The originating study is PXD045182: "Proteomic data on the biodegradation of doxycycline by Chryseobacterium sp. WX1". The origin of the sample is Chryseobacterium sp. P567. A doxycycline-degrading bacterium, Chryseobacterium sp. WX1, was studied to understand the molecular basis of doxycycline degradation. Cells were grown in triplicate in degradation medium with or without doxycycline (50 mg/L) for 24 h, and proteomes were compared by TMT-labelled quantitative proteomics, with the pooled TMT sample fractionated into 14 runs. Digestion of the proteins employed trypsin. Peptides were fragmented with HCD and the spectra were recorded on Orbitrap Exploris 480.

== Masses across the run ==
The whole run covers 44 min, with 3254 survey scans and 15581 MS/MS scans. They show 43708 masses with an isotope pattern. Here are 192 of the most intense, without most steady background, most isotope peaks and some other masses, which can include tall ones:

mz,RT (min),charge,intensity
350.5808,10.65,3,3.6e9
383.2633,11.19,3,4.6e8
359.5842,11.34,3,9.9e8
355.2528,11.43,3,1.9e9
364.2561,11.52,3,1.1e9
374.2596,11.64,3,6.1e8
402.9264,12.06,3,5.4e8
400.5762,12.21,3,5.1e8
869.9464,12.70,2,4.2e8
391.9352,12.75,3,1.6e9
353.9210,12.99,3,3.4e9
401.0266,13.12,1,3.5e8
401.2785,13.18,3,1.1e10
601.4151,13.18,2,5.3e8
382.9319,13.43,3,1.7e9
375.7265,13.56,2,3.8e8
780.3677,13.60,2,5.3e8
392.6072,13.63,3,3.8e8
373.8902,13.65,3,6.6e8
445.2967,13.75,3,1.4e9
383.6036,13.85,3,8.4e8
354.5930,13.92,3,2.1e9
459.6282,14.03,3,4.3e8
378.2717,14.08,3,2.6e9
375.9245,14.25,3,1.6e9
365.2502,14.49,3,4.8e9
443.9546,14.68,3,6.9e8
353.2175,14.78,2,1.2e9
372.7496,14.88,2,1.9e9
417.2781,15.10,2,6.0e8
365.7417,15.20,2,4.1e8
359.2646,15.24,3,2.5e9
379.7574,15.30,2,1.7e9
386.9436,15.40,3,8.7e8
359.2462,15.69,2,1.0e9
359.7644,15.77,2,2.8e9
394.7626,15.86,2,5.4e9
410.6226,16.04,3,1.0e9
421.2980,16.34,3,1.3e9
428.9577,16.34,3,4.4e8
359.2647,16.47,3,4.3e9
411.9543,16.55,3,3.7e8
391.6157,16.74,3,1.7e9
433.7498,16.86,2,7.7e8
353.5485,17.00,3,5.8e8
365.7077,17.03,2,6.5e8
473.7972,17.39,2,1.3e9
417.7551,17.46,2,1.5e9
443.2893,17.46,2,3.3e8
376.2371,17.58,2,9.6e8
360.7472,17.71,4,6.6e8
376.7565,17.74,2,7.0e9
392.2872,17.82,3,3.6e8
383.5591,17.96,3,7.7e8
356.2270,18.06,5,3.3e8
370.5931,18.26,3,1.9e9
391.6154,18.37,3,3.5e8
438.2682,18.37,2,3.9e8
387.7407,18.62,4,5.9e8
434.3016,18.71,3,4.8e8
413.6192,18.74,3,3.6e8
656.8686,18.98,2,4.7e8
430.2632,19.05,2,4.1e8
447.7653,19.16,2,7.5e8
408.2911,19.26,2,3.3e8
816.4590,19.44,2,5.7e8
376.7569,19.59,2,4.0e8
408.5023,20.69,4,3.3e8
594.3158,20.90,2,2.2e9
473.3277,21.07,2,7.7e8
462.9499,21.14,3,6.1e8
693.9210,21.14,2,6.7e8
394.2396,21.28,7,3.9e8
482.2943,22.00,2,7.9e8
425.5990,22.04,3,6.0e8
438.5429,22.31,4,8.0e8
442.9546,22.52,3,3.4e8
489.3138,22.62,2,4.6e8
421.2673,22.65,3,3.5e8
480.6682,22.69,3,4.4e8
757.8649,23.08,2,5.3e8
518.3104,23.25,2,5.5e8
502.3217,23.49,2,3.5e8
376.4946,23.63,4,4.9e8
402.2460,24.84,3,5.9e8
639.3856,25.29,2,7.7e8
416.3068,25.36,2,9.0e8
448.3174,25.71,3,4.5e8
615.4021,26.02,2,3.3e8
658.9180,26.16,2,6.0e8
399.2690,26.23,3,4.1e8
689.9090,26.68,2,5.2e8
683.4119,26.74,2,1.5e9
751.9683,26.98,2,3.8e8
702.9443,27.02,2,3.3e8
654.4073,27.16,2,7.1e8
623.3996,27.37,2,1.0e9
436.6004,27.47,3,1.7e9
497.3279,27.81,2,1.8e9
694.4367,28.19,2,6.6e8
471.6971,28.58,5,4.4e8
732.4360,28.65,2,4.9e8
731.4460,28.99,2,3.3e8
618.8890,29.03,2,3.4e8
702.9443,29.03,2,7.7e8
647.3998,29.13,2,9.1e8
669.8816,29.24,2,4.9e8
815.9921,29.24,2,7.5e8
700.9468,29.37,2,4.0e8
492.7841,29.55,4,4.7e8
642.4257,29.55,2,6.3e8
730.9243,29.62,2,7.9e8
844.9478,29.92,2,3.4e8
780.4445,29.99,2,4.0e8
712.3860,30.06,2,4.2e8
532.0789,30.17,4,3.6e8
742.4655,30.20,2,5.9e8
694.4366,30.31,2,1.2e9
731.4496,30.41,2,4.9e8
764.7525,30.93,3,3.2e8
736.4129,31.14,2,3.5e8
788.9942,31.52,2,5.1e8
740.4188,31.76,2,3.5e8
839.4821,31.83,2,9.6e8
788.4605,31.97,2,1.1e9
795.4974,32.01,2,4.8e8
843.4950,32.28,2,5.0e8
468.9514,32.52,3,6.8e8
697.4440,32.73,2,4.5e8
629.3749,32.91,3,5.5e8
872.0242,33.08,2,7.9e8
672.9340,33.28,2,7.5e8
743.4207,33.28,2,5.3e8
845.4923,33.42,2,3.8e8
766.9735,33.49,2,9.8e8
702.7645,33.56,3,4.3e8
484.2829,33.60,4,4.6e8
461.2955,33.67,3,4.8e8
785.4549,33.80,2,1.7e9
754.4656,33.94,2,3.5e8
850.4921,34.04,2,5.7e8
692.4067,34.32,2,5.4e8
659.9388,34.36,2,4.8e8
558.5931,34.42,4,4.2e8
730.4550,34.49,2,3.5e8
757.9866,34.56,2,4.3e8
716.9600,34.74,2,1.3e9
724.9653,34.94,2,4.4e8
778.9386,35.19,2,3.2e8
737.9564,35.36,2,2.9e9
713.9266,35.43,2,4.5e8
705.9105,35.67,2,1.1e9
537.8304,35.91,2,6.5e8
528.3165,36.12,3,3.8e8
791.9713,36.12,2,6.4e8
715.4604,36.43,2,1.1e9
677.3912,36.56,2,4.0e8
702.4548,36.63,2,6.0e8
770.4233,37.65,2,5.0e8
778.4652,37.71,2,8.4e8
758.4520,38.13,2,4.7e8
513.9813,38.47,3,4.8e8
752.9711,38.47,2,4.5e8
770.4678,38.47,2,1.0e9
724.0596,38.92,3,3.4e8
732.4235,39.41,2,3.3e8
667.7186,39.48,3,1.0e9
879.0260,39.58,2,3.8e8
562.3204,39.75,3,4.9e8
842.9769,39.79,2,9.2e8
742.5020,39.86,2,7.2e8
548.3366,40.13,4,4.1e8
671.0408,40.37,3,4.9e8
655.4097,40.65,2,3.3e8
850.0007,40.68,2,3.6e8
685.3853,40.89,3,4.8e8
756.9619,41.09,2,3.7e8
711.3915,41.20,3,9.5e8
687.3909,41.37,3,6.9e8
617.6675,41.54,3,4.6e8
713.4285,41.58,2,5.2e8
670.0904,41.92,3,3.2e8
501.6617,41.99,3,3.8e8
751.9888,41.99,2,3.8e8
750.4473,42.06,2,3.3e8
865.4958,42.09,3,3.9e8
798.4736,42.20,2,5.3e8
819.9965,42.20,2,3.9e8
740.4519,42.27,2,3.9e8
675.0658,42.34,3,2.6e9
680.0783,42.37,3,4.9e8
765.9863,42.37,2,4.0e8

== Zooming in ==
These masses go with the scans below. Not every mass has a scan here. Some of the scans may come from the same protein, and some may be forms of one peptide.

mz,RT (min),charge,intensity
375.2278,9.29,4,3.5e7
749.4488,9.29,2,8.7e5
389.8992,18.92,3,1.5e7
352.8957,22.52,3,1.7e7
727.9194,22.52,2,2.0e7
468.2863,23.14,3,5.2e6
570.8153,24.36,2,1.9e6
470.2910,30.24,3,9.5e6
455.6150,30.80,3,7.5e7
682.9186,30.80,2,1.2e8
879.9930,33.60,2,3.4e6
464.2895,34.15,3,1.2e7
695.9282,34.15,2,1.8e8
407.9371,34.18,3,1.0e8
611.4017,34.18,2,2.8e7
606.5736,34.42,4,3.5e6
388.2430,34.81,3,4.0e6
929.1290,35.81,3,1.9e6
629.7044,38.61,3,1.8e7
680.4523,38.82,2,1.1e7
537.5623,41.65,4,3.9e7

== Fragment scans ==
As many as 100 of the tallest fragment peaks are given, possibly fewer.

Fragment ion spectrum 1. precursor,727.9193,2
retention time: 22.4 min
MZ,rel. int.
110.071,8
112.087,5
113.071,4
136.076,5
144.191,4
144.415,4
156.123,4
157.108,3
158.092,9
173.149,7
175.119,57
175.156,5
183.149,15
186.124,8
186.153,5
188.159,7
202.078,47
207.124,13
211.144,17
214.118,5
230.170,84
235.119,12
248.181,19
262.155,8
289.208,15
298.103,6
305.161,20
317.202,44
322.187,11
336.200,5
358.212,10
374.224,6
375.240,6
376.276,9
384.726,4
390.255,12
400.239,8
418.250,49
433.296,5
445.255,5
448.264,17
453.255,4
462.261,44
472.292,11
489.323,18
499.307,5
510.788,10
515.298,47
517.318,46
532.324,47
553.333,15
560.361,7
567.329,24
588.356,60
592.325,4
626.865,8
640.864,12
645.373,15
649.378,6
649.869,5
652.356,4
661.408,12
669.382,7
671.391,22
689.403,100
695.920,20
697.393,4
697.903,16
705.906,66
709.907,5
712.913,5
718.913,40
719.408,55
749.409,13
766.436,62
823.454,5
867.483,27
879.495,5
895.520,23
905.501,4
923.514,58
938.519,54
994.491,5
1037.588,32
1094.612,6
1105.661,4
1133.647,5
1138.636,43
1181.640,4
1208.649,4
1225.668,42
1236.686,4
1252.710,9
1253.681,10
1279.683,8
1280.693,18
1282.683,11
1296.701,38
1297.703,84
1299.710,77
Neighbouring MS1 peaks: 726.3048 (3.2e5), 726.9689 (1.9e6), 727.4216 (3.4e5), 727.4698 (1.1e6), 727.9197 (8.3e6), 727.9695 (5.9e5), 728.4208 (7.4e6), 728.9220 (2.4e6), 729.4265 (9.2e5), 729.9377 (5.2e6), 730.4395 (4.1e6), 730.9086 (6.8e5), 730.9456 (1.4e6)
Identified fragments: {"110.071": "imm H", "112.087": "imm R-NH3", "157.108": "y1-H2O", "158.092": "y1-NH3", "175.119": "y1", "183.149": "int(PL-CO)", "207.124": "int(PH-CO)", "211.144": "int(PL)", "230.170": "cleaved tag", "235.119": "int(PH)", "289.208": "a1", "305.161": "y2-NH3", "317.202": "b1", "322.187": "y2", "358.212": "int(PLF)", "390.255": "a2", "400.239": "b2-H2O", "418.250": "b2", "445.255": "int(PHPL)", "453.255": "b7-H2O++", "462.261": "b7++", "489.323": "a3", "499.307": "b3-H2O", "510.788": "b8++", "515.298": "y4-NH3", "517.318": "b3", "532.324": "y4", "560.361": "a4", "567.329": "b9++", "588.356": "b4", "592.325": "int(PHPLF)", "640.864": "b10++", "652.356": "y5-NH3", "661.408": "a5", "669.382": "y5", "671.391": "b5-H2O", "689.403": "b5", "718.913": "prec-H2O++", "719.408": "prec-NH3++", "749.409": "y6-NH3", "766.436": "y6", "867.483": "y7", "895.520": "a7", "905.501": "b7-H2O", "923.514": "b7", "938.519": "y8", "1037.588": "y9", "1105.661": "a9", "1133.647": "b9", "1138.636": "y10"}
Candidates, best first: {"[+229.1629]-STVATPHPLFR": "99%"}
Protein: CTP synthase (pyrG, A0A411DKD5, Chryseobacterium indologenes)

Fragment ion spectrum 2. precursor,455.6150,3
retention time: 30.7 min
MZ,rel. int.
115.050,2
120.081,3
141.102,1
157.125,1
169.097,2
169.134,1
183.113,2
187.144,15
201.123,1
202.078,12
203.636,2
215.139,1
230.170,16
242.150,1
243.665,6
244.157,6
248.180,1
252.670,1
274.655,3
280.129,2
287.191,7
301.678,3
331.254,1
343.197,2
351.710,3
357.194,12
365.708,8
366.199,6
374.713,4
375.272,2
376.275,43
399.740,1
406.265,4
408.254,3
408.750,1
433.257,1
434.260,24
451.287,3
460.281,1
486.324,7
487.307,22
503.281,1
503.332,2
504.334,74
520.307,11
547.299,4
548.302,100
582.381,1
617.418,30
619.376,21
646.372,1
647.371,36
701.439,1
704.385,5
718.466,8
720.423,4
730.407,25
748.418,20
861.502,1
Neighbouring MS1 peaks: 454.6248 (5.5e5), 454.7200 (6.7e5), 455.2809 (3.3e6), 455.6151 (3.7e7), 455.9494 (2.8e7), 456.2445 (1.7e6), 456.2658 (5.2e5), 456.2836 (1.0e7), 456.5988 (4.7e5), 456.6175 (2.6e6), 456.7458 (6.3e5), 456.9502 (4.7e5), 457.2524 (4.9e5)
Identified fragments: {"120.081": "imm F", "183.113": "int(VT-H2O)", "187.144": "int(TI-CO)", "201.123": "int(VT)", "215.139": "int(TI)", "230.170": "cleaved tag", "242.150": "int(IQ)", "244.157": "y2-NH3++", "252.670": "y2++", "287.191": "b1", "343.197": "int(TIQ)", "376.275": "y1", "406.265": "a2", "434.260": "b2", "486.324": "y2-H2O", "487.307": "y2-NH3", "504.334": "y2", "520.307": "a3", "548.302": "b3", "617.418": "y3", "619.376": "a4", "647.371": "b4", "701.439": "y4-NH3", "718.466": "y4", "720.423": "a5", "730.407": "b5-H2O", "748.418": "b5", "861.502": "b6"}
Candidates, best first: {"[+229.1629]-GFNVTIQK[+229.1629]": "99%"}
Protein: CTP synthase (pyrG, A0A411DKD5, Chryseobacterium indologenes)

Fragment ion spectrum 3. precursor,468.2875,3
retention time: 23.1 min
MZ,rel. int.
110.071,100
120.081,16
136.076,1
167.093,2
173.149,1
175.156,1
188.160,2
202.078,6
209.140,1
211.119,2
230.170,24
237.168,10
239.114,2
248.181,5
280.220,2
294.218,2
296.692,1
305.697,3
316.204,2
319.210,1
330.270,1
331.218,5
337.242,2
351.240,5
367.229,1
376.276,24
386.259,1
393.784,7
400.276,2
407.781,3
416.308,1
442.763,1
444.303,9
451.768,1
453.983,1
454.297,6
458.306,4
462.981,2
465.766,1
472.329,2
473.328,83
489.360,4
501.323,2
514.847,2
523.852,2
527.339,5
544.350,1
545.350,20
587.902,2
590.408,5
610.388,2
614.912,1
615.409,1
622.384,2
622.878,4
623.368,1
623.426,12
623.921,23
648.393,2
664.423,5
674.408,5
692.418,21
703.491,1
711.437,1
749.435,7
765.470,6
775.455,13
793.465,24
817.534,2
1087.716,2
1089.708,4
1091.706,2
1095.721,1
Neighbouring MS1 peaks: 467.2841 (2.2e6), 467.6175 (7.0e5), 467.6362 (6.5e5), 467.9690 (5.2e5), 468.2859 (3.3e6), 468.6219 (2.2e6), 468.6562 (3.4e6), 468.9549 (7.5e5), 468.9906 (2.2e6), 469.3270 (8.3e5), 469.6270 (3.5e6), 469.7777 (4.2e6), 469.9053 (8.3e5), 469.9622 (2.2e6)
Identified fragments: {"110.071": "imm H", "120.081": "imm F", "211.119": "int(TH-CO)", "230.170": "cleaved tag", "237.168": "y2++", "239.114": "int(TH)", "305.697": "y3++", "331.218": "b1", "376.276": "y1", "416.308": "a2", "444.303": "b2", "465.766": "b6++", "473.328": "y2", "527.339": "b3-H2O", "545.350": "b3", "610.388": "y3", "664.423": "a4", "674.408": "b4-H2O", "692.418": "b4", "711.437": "y4", "765.470": "a5", "775.455": "b5-H2O", "793.465": "b5"}
Candidates, best first: {"[+229.1629]-TITFTHPK[+229.1629]": "99%"}
Protein: TonB-dependent receptor (EU348_19055, A0A411DS12, Chryseobacterium indologenes)

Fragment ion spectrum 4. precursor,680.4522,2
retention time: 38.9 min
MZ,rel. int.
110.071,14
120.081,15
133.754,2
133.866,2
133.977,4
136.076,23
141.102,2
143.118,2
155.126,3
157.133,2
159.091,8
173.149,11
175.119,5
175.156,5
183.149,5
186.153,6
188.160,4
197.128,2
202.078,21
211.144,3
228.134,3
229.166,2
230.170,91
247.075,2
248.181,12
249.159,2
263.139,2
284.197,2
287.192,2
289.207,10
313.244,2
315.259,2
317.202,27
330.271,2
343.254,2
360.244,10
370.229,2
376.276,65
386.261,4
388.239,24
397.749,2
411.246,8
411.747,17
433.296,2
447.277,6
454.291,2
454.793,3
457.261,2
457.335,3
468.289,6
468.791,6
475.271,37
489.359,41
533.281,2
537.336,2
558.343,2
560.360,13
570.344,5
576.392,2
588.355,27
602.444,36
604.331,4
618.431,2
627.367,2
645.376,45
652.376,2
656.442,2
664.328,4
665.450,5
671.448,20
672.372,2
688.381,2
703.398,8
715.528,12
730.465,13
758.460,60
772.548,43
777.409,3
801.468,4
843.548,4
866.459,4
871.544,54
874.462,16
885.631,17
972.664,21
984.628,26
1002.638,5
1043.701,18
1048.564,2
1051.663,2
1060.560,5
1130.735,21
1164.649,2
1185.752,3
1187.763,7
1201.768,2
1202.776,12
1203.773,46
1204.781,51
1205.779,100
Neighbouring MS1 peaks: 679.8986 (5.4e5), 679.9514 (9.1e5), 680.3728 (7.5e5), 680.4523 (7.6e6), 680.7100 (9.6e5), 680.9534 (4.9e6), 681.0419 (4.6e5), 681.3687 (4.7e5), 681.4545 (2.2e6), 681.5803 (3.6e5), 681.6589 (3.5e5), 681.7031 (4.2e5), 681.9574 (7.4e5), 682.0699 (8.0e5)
Identified fragments: {"230.170": "cleaved tag", "284.197": "int(LGL)", "289.207": "a1", "317.202": "b1", "360.244": "a2", "370.229": "b2-H2O", "376.276": "y1", "388.239": "b2", "447.277": "a3", "457.261": "b3-H2O", "475.271": "b3", "489.359": "y2", "560.360": "a4", "570.344": "b4-H2O", "588.355": "b4", "602.444": "y3", "627.367": "b5-H2O", "645.376": "b5", "671.448": "prec-H2O++", "715.528": "y4", "730.465": "a6", "758.460": "b6", "772.548": "y5", "843.548": "a7", "871.544": "b7", "885.631": "y6", "972.664": "y7", "984.628": "b8", "1043.701": "y8"}
Candidates, best first: {"[+229.1629]-SASLGLLLK[+229.1629]": "99%"}
Protein: CTP synthase (pyrG, A0A411DKD5, Chryseobacterium indologenes)

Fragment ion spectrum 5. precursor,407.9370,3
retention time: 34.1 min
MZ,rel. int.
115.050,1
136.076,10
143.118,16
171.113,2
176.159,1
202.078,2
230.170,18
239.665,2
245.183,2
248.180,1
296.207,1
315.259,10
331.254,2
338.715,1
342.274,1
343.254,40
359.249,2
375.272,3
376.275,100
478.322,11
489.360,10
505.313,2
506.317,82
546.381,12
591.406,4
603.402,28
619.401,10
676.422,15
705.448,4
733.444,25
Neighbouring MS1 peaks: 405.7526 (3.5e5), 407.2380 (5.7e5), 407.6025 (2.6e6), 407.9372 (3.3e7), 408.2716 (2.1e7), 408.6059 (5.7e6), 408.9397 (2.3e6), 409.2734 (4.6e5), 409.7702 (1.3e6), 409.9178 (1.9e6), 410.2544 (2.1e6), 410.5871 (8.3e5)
Identified fragments: {"115.050": "int(GG)", "136.076": "imm Y", "143.118": "int(IG-CO)", "171.113": "int(IG)", "230.170": "cleaved tag", "245.183": "y2++", "315.259": "a1", "343.254": "b1", "359.249": "y1-NH3", "376.275": "y1", "478.322": "a2", "489.360": "y2", "506.317": "b2", "546.381": "y3", "591.406": "a3", "603.402": "y4", "619.401": "b3", "676.422": "b4", "705.448": "a5", "733.444": "b5"}
Candidates, best first: {"[+229.1629]-LYIGGIK[+229.1629]": "99%"}
Protein: Large ribosomal subunit protein bL25 (rplY, A0A411DRM7, Chryseobacterium indologenes)

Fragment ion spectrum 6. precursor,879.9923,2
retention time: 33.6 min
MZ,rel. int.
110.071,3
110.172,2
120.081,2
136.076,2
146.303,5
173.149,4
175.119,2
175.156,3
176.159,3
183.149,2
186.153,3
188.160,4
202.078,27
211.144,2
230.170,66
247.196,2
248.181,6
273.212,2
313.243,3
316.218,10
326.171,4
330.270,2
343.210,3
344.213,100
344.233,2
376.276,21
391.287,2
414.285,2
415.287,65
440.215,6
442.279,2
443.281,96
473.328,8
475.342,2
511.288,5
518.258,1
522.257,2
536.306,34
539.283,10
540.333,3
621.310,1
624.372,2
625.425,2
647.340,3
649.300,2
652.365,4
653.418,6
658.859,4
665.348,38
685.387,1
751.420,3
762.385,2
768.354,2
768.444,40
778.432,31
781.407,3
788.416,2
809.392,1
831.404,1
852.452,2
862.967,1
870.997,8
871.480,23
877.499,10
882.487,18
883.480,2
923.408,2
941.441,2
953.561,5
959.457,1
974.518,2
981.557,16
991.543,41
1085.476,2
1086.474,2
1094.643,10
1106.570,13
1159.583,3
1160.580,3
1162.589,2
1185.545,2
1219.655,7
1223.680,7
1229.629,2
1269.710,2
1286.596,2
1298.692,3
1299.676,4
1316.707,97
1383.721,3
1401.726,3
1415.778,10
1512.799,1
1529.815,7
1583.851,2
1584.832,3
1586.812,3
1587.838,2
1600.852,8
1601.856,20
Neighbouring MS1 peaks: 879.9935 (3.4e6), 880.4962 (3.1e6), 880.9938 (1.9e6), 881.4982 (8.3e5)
Identified fragments: {"183.149": "int(PL-CO)", "211.144": "int(PL)", "230.170": "cleaved tag", "316.218": "a1", "326.171": "int(PLD)", "344.213": "b1", "376.276": "y1", "415.287": "a2", "440.215": "int(PLDN)", "443.281": "b2", "536.306": "y2", "539.283": "int(PLDNV)", "540.333": "b3", "625.425": "a4", "647.340": "y3-H2O", "652.365": "int(PLDNVI)", "653.418": "b4", "658.859": "y9++", "665.348": "y3", "751.420": "b5-NH3", "768.444": "b5", "778.432": "y4", "870.997": "prec-H2O++", "871.480": "prec-NH3++", "877.499": "y5", "882.487": "b6", "953.561": "a7", "974.518": "y6-NH3", "981.557": "b7", "991.543": "y6", "1094.643": "b8", "1106.570": "y7", "1219.655": "y8", "1223.680": "b9", "1298.692": "y9-H2O", "1299.676": "y9-NH3", "1316.707": "y9", "1383.721": "b10", "1415.778": "y10"}
Candidates, best first: {"[+229.1629]-NVPLDNVIEC[+57.0215]K[+229.1629]": "99%"}
Protein: CTP synthase (pyrG, A0A411DKD5, Chryseobacterium indologenes)

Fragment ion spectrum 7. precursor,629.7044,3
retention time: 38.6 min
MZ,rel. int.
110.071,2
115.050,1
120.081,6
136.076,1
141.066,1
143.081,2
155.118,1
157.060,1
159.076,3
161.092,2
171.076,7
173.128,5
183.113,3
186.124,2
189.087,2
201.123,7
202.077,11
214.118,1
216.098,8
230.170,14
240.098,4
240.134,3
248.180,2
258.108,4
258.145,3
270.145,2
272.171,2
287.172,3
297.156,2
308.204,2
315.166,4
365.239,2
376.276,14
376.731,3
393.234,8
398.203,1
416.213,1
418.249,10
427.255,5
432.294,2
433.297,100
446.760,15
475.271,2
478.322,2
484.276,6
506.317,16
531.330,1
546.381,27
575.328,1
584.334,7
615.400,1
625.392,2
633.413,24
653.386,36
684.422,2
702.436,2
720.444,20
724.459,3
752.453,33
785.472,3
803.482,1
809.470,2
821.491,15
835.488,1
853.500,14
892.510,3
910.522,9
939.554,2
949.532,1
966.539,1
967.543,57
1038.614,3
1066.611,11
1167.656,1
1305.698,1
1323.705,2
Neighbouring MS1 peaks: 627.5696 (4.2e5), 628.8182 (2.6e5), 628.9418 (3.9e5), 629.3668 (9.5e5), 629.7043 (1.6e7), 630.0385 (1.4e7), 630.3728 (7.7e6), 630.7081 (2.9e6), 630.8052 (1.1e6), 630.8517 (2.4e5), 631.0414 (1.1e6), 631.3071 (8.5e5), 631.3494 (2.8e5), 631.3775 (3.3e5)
Identified fragments: {"115.050": "int(GG)", "120.081": "imm F", "136.076": "imm Y", "141.066": "int(TG-H2O)", "159.076": "int(TG)", "161.092": "int(TS-CO)", "171.076": "int(TS-H2O)", "173.128": "int(VT-CO)", "183.113": "int(VT-H2O)", "189.087": "int(TS)", "201.123": "int(VT)", "214.118": "int(GGV)", "216.098": "int(TGG)", "230.170": "cleaved tag", "240.134": "int(VTG-H2O)", "258.145": "int(VTG)", "308.204": "y4-H2O++", "315.166": "int(VTGG)", "365.239": "a1", "376.276": "y1", "393.234": "b1", "433.297": "y2", "478.322": "a2", "506.317": "b2", "546.381": "y3", "615.400": "y4-H2O", "625.392": "a3", "633.413": "y4", "653.386": "b3", "702.436": "y5-H2O", "720.444": "y5", "724.459": "a4", "752.453": "b4", "803.482": "y6-H2O", "821.491": "y6", "835.488": "b5-H2O", "853.500": "b5", "892.510": "b6-H2O", "910.522": "b6", "939.554": "a7", "949.532": "b7-H2O", "967.543": "b7", "1038.614": "a8", "1066.611": "b8", "1167.656": "b9", "1323.705": "b11-H2O"}
Candidates, best first: {"[+229.1629]-YIFVTGGVTSSLGK[+229.1629]": "99%"}
Protein: CTP synthase (pyrG, A0A411DKD5, Chryseobacterium indologenes)

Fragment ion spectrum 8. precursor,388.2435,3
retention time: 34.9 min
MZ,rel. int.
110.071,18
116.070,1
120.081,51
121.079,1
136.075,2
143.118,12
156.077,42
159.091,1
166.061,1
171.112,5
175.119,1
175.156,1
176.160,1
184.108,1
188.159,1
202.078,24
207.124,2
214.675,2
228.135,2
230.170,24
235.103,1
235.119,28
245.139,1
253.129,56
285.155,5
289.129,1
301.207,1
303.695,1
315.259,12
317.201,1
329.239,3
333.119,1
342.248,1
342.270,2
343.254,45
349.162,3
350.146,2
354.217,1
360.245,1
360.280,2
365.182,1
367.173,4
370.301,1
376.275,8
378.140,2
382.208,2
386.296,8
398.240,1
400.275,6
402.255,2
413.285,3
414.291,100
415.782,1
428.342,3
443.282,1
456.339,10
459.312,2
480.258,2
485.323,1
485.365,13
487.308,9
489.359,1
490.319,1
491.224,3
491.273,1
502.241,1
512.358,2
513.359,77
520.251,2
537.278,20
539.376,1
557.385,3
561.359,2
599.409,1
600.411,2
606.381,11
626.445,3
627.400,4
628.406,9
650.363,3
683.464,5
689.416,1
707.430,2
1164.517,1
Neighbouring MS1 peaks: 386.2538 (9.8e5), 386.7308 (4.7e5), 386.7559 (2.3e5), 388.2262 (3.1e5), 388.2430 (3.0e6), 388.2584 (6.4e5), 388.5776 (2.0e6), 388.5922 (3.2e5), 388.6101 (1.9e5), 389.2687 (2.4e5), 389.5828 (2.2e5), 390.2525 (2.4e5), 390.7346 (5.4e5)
Identified fragments: {"110.071": "imm H", "143.118": "int(AV-CO)", "156.077": "y1", "171.112": "int(AV)", "228.135": "int(LN)", "230.170": "cleaved tag", "235.119": "y2-H2O", "253.129": "y2", "285.155": "int(GLN)", "315.259": "a1", "343.254": "b1", "349.162": "y3-H2O", "350.146": "y3-NH3", "367.173": "y3", "382.208": "int(GLNP)", "386.296": "a2", "398.240": "int(LGLN)", "414.291": "b2", "480.258": "y4", "485.365": "a3", "513.359": "b3", "520.251": "y5-NH3", "537.278": "y5", "626.445": "b4", "650.363": "y6", "683.464": "b5"}
Candidates, best first: {"[+229.1629]-IAVLGLNPH": "99%"}
Protein: 4-hydroxythreonine-4-phosphate dehydrogenase PdxA (pdxA, A0AAD1DVW7, Chryseobacterium indologenes)

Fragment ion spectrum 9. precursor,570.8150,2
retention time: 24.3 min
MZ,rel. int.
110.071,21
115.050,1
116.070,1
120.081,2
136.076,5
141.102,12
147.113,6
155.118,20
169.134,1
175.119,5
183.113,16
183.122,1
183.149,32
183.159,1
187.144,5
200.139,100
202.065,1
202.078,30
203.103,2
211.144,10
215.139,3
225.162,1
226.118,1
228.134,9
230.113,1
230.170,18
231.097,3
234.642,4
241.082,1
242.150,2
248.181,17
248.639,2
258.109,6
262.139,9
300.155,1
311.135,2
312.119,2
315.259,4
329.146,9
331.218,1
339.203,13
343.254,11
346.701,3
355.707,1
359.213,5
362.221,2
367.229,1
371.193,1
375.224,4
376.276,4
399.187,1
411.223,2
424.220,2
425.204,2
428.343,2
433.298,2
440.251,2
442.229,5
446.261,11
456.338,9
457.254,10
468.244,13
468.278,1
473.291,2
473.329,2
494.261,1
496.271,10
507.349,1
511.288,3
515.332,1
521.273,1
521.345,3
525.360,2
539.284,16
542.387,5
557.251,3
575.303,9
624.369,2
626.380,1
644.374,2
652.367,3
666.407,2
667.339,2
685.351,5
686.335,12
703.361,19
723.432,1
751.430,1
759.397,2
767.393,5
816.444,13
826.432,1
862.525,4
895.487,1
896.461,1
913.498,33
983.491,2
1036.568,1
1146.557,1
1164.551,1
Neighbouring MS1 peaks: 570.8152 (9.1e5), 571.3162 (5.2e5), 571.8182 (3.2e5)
Identified fragments: no assignments
Candidates, best first: not identified

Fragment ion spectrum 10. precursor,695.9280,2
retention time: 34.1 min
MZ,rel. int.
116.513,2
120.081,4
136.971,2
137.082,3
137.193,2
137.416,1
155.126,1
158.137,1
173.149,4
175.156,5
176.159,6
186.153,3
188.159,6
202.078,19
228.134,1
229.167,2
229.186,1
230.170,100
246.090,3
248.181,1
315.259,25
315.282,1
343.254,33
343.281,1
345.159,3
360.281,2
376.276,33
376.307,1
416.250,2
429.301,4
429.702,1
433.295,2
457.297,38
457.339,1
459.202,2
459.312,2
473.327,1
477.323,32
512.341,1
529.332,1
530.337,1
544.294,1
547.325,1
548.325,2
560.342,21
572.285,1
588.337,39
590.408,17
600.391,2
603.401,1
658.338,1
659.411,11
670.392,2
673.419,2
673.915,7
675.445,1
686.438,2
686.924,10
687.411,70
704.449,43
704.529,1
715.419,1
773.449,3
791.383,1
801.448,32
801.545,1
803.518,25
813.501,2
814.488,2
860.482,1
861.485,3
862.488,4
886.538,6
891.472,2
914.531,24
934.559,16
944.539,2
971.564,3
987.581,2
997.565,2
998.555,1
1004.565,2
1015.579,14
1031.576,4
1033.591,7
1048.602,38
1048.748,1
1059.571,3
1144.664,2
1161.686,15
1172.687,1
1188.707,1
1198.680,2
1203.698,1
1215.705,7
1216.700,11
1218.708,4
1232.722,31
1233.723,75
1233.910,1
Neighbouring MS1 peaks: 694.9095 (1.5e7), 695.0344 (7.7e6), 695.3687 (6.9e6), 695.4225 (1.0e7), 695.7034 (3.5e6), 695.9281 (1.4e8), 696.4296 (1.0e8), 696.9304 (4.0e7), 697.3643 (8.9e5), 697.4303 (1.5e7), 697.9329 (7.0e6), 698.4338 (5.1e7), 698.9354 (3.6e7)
Identified fragments: {"228.134": "int(NL)", "230.170": "cleaved tag", "246.090": "int(NM)", "315.259": "a1", "343.254": "b1", "345.159": "int(NMV)", "376.276": "y1", "429.301": "a2", "457.297": "b2", "459.202": "int(NMVN)", "459.312": "y2-H2O", "477.323": "y2", "560.342": "a3", "588.337": "b3", "590.408": "y3", "659.411": "a4", "686.438": "y4-H2O", "686.924": "prec-H2O++", "687.411": "b4", "704.449": "y4", "773.449": "a5", "801.448": "b5", "803.518": "y5", "886.538": "a6", "914.531": "b6", "934.559": "y6", "987.581": "a7", "997.565": "b7-H2O", "998.555": "b7-NH3", "1015.579": "b7", "1031.576": "y7-NH3", "1048.602": "y7"}
Candidates, best first: {"[+229.1629]-LNMVNLTK[+229.1629]": "99%"}
Protein: 4-hydroxythreonine-4-phosphate dehydrogenase PdxA (pdxA, A0AAD1DVW7, Chryseobacterium indologenes)

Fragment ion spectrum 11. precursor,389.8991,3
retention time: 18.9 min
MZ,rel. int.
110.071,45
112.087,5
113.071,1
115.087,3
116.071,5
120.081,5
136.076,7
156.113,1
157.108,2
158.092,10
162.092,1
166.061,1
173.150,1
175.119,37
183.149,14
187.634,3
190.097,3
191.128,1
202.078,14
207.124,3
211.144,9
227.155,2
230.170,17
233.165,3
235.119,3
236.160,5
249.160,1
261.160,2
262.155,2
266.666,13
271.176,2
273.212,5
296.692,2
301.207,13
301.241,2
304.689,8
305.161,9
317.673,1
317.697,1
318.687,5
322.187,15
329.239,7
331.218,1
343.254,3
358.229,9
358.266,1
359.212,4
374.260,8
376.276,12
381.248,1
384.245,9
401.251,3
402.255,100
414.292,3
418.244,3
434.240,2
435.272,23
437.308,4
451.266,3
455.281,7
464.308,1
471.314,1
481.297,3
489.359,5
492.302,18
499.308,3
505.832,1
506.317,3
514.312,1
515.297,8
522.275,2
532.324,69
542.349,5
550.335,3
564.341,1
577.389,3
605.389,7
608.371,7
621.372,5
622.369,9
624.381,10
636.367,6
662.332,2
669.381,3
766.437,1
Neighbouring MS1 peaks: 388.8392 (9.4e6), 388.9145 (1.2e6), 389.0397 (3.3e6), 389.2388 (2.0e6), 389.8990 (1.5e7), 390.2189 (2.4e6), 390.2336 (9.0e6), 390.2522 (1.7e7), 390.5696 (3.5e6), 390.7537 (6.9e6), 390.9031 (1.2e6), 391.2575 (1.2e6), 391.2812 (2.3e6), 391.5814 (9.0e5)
Compared with scan 1, this peptide measures about 287.15 Da lighter. The peaks in common include that scan's y1, y2, y4, y5 and y6. Moved by the same mass, divided by the ion's charge: that scan's b4 to 301.207 (b1 here), b5 to 402.255 (b2 here), b7 to 636.367 (b4 here), b7++ to 318.687 (b4++ here).
Identified fragments: {"110.071": "imm H", "112.087": "imm R-NH3", "120.081": "imm F", "157.108": "y1-H2O", "158.092": "y1-NH3", "175.119": "y1", "183.149": "int(PL-CO)", "207.124": "int(PH-CO)", "211.144": "int(PL)", "230.170": "cleaved tag", "233.165": "int(LF-CO)", "235.119": "int(PH)", "261.160": "int(LF)", "266.666": "y4++", "273.212": "a1", "301.207": "b1", "305.161": "y2-NH3", "318.687": "b4++", "322.187": "y2", "374.260": "a2", "384.245": "b2-H2O", "402.255": "b2", "418.244": "y3-NH3", "435.272": "y3", "471.314": "a3", "481.297": "b3-H2O", "499.308": "b3", "514.312": "y4-H2O", "515.297": "y4-NH3", "532.324": "y4", "608.371": "a4", "636.367": "b4", "669.381": "y5", "766.437": "y6"}
Candidates, best first: {"[+229.1629]-ATPHPLFR": "99%"}
Protein: CTP synthase (pyrG, A0A411DKD5, Chryseobacterium indologenes)

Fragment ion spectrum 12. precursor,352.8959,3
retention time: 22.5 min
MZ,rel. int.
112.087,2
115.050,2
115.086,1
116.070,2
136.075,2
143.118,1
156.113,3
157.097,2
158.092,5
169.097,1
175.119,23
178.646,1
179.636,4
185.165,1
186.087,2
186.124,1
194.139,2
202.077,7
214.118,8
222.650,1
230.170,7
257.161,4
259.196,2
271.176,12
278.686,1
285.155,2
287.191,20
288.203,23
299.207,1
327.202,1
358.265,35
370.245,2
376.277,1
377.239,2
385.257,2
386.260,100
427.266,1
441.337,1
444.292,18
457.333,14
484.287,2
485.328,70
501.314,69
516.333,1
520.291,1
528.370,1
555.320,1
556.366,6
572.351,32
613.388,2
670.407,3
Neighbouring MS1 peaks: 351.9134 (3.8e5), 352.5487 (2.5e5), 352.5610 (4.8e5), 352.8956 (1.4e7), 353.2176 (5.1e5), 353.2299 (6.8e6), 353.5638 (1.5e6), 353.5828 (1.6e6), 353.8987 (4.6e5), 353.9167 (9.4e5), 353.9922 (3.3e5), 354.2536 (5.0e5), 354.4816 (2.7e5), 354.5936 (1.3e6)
Identified fragments: {"112.087": "imm R-NH3", "115.050": "int(GG)", "157.097": "int(GV)", "158.092": "y1-NH3", "175.119": "y1", "186.087": "int(AGG)", "194.139": "y3++", "214.118": "int(GGV)", "222.650": "y4++", "230.170": "cleaved tag", "259.196": "a1", "271.176": "y2-NH3", "285.155": "int(VAGG)", "287.191": "b1", "288.203": "y2", "327.202": "int(VVAG)", "358.265": "a2", "370.245": "y3-NH3", "377.239": "y8-NH3++", "386.260": "b2", "427.266": "y4-NH3", "444.292": "y4", "457.333": "a3", "484.287": "y5-NH3", "485.328": "b3", "501.314": "y5", "528.370": "a4", "555.320": "y6-NH3", "556.366": "b4", "572.351": "y6", "613.388": "b5", "670.407": "b6"}
Candidates, best first: {"[+229.1629]-GVVAGGVLR": "99%"}
Protein: Large ribosomal subunit protein bL25 (rplY, A0A411DRM7, Chryseobacterium indologenes)

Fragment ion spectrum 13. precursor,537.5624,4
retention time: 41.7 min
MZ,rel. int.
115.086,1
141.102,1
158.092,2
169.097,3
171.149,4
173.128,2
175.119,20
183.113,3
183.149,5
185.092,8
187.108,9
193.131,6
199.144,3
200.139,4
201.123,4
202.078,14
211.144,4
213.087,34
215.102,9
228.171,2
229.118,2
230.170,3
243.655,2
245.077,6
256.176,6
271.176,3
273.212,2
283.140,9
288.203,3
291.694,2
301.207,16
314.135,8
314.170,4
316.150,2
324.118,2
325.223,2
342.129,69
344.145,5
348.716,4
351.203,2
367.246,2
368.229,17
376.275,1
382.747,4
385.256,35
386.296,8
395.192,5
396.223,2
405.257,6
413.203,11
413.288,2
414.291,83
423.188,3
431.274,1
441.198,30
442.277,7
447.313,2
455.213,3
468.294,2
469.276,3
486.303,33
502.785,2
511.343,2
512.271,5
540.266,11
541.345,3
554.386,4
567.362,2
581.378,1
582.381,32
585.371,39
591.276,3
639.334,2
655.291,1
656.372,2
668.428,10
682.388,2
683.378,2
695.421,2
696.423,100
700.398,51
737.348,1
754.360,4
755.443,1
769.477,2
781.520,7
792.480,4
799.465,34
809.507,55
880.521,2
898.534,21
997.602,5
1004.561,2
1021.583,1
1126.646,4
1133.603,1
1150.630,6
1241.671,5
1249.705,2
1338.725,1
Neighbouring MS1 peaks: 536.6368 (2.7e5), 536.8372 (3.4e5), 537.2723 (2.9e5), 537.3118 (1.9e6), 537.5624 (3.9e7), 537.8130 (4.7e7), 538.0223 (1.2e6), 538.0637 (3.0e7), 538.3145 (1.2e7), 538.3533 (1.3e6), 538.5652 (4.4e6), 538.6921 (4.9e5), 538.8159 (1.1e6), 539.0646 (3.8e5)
Identified fragments: {"141.102": "int(PA-CO)", "158.092": "y1-NH3", "169.097": "int(PA)", "171.149": "int(VV-CO)", "173.128": "int(VT-CO)", "175.119": "y1", "183.113": "int(VT-H2O)", "183.149": "int(IP-CO)", "185.092": "int(PD-CO)", "187.108": "int(VD-CO)", "193.131": "y3++", "199.144": "int(VV)", "201.123": "int(VT)", "211.144": "int(IP)", "213.087": "int(PD)", "215.102": "int(VD)", "229.118": "int(EV)", "230.170": "cleaved tag", "243.655": "y4++", "245.077": "int(DE)", "271.176": "y2-NH3", "273.212": "a1", "283.140": "int(PAN)", "288.203": "y2", "301.207": "b1", "314.170": "int(VVD)", "316.150": "int(DVT)", "324.118": "int(PDE-H2O)", "342.129": "int(PDE)", "344.145": "int(DEV)", "367.246": "y3-H2O", "368.229": "y3-NH3", "385.256": "y3", "386.296": "a2", "396.223": "int(IPAN)", "413.203": "int(DVTP)", "414.291": "b2", "441.198": "int(PDEV)", "455.213": "int(LPDE)", "468.294": "y4-H2O", "469.276": "y4-NH3", "486.303": "y4", "511.343": "b3", "540.266": "int(PDEVV)", "554.386": "a4", "567.362": "y5-H2O", "582.381": "b4", "585.371": "y5", "639.334": "int(PDEVVV)", "668.428": "a5", "682.388": "y6-H2O", "683.378": "y6-NH3", "696.423": "b5", "700.398": "y6", "792.480": "b6-NH3", "799.465": "y7", "809.507": "b6", "880.521": "y8-H2O", "898.534": "y8", "997.602": "y9", "1004.561": "b8-NH3", "1021.583": "b8", "1126.646": "y10", "1133.603": "b9-NH3", "1150.630": "b9", "1241.671": "y11", "1249.705": "b10", "1338.725": "y12"}
Candidates, best first: {"[+229.1629]-AIPANLPDEVVVDVTPLR": "99%"}
Protein: Large ribosomal subunit protein bL25 (rplY, A0A411DRM7, Chryseobacterium indologenes)

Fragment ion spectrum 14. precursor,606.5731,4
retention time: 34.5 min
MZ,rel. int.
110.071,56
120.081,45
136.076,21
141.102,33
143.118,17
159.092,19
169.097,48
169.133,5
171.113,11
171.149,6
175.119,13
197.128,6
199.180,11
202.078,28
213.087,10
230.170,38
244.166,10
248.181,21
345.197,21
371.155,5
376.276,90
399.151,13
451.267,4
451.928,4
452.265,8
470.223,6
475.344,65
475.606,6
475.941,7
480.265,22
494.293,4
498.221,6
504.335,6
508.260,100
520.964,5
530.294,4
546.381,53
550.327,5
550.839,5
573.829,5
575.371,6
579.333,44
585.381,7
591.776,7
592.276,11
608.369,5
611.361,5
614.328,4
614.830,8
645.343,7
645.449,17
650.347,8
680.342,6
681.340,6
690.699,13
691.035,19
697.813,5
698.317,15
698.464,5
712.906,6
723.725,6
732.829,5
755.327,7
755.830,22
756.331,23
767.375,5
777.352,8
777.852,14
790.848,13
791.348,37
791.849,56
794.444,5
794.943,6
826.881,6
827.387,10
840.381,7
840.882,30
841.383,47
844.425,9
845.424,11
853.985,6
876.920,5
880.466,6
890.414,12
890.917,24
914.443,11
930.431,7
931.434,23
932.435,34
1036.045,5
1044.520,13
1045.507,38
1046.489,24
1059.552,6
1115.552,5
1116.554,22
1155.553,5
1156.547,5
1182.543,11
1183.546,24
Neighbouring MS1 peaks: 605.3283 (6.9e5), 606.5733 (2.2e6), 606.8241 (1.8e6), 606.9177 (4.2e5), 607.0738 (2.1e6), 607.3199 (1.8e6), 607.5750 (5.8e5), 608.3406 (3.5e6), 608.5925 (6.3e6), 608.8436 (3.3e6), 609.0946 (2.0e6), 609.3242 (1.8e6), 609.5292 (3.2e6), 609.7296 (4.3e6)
Identified fragments: {"110.071": "imm H", "120.081": "imm F", "136.076": "imm Y", "230.170": "cleaved tag", "376.276": "y1", "399.151": "int(PDN[+0.9840]A)", "475.344": "y2", "498.221": "int(PDN[+0.9840]AV)", "546.381": "y3", "591.776": "b8++", "645.449": "y4", "680.342": "b4", "697.813": "b10++", "755.327": "b11++", "767.375": "b5", "790.848": "b12++", "840.381": "b13++", "914.443": "b6", "1182.543": "b8"}
Candidates, best first: {"[+229.1629]-TEGYSFMHPDN[+0.9840]AVVVAVK[+229.1629]": "95%"}
Protein: Large ribosomal subunit protein bL25 (rplY, A0A411DRM7, Chryseobacterium indologenes)

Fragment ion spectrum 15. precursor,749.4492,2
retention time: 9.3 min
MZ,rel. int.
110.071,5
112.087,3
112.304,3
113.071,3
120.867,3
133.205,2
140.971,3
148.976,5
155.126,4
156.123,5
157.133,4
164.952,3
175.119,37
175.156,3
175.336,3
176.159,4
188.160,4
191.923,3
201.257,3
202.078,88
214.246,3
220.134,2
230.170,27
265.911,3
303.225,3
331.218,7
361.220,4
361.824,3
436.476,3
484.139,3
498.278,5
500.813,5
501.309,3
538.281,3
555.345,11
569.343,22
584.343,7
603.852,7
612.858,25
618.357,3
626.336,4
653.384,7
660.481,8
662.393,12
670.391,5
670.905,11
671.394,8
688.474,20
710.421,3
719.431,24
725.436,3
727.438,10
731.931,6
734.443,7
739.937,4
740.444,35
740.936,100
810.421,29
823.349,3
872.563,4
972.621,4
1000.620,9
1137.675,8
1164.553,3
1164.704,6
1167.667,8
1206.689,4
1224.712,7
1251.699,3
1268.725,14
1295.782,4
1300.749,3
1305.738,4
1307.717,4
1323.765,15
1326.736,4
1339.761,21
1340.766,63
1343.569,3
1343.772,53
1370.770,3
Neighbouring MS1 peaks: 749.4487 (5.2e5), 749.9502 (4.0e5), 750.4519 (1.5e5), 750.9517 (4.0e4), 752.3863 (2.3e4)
Identified fragments: {"110.071": "imm H", "112.087": "imm R-NH3", "175.119": "y1", "230.170": "cleaved tag", "303.225": "a1", "331.218": "b1", "361.220": "y3", "498.278": "y4", "500.813": "b5++", "569.343": "b6++", "584.343": "y8++", "603.852": "b7-H2O++", "612.858": "b7++", "626.336": "y5", "653.384": "b8-H2O++", "660.481": "a2", "662.393": "b8++", "688.474": "b2", "740.444": "prec-H2O++", "740.936": "prec-NH3++", "810.421": "y7", "872.563": "b4", "972.621": "a5", "1000.620": "b5", "1137.675": "b6", "1206.689": "b7-H2O", "1224.712": "b7"}
Candidates, best first: {"[+229.1629]-TK[+229.1629]PSQHSVR": "99%"}
Protein: CTP synthase (pyrG, A0A411DKD5, Chryseobacterium indologenes)

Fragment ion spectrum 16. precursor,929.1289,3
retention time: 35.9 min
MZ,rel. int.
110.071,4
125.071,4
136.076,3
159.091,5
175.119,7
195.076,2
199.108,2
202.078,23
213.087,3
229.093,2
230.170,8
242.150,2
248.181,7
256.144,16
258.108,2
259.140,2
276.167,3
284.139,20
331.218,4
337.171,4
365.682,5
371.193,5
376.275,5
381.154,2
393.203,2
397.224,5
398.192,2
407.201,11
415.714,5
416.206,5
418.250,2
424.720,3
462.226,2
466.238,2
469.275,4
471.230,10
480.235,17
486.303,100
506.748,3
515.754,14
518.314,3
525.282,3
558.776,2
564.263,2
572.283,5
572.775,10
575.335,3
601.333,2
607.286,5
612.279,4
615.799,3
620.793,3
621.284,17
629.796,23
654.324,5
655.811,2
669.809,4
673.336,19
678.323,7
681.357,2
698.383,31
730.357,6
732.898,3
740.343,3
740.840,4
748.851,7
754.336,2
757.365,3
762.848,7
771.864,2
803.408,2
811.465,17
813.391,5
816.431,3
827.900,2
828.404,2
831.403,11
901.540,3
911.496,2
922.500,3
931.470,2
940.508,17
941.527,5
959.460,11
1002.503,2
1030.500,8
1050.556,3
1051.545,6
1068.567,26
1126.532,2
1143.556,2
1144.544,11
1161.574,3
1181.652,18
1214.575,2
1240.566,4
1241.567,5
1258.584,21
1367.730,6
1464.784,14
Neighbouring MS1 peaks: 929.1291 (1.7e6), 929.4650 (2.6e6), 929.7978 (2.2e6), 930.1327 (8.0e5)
Identified fragments: no assignments
Candidates, best first: unknown

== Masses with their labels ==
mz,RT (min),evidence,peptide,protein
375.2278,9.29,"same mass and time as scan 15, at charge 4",[+229.1629]-TK[+229.1629]PSQHSVR,pyrG
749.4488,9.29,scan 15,[+229.1629]-TK[+229.1629]PSQHSVR,pyrG
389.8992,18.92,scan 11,[+229.1629]-ATPHPLFR,pyrG
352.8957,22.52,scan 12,[+229.1629]-GVVAGGVLR,rplY
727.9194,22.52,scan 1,[+229.1629]-STVATPHPLFR,pyrG
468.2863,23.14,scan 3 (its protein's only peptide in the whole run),[+229.1629]-TITFTHPK[+229.1629],TonB-dependent receptor (A0A411DS12) (rests on one peptide)
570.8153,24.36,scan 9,unknown,-
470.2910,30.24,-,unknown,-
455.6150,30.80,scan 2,[+229.1629]-GFNVTIQK[+229.1629],pyrG
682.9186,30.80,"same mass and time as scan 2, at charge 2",[+229.1629]-GFNVTIQK[+229.1629],pyrG
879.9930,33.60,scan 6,[+229.1629]-NVPLDNVIEC[+57.0215]K[+229.1629],pyrG
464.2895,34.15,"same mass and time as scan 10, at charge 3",[+229.1629]-LNMVNLTK[+229.1629],pdxA
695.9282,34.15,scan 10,[+229.1629]-LNMVNLTK[+229.1629],pdxA
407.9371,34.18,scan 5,[+229.1629]-LYIGGIK[+229.1629],rplY
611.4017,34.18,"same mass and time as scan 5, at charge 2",[+229.1629]-LYIGGIK[+229.1629],rplY
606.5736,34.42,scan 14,[+229.1629]-TEGYSFMHPDN[+0.9840]AVVVAVK[+229.1629],rplY
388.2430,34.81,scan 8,[+229.1629]-IAVLGLNPH,pdxA
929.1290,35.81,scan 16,unknown,-
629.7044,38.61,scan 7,[+229.1629]-YIFVTGGVTSSLGK[+229.1629],pyrG
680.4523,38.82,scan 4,[+229.1629]-SASLGLLLK[+229.1629],pyrG
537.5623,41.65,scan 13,[+229.1629]-AIPANLPDEVVVDVTPLR,rplY

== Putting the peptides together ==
- Scans 1, 2, 4, 6, 7, 11 and 15: 7 peptides of CTP synthase (pyrG, A0A411DKD5, Chryseobacterium indologenes). These scans cover residues 8-21, 25-33, 36-43, 192-200, 233-243 and 516-526 of its 535 residues.
- Scans 5, 12, 13 and 14: 4 peptides of Large ribosomal subunit protein bL25 (rplY, A0A411DRM7, Chryseobacterium indologenes). These scans cover residues 113-121, 131-148 and 153-177 of its 215 residues.
- Scans 8 and 10: 2 peptides of 4-hydroxythreonine-4-phosphate dehydrogenase PdxA (pdxA, A0AAD1DVW7, Chryseobacterium indologenes). These scans cover residues 76-83 and 206-214 of its 363 residues.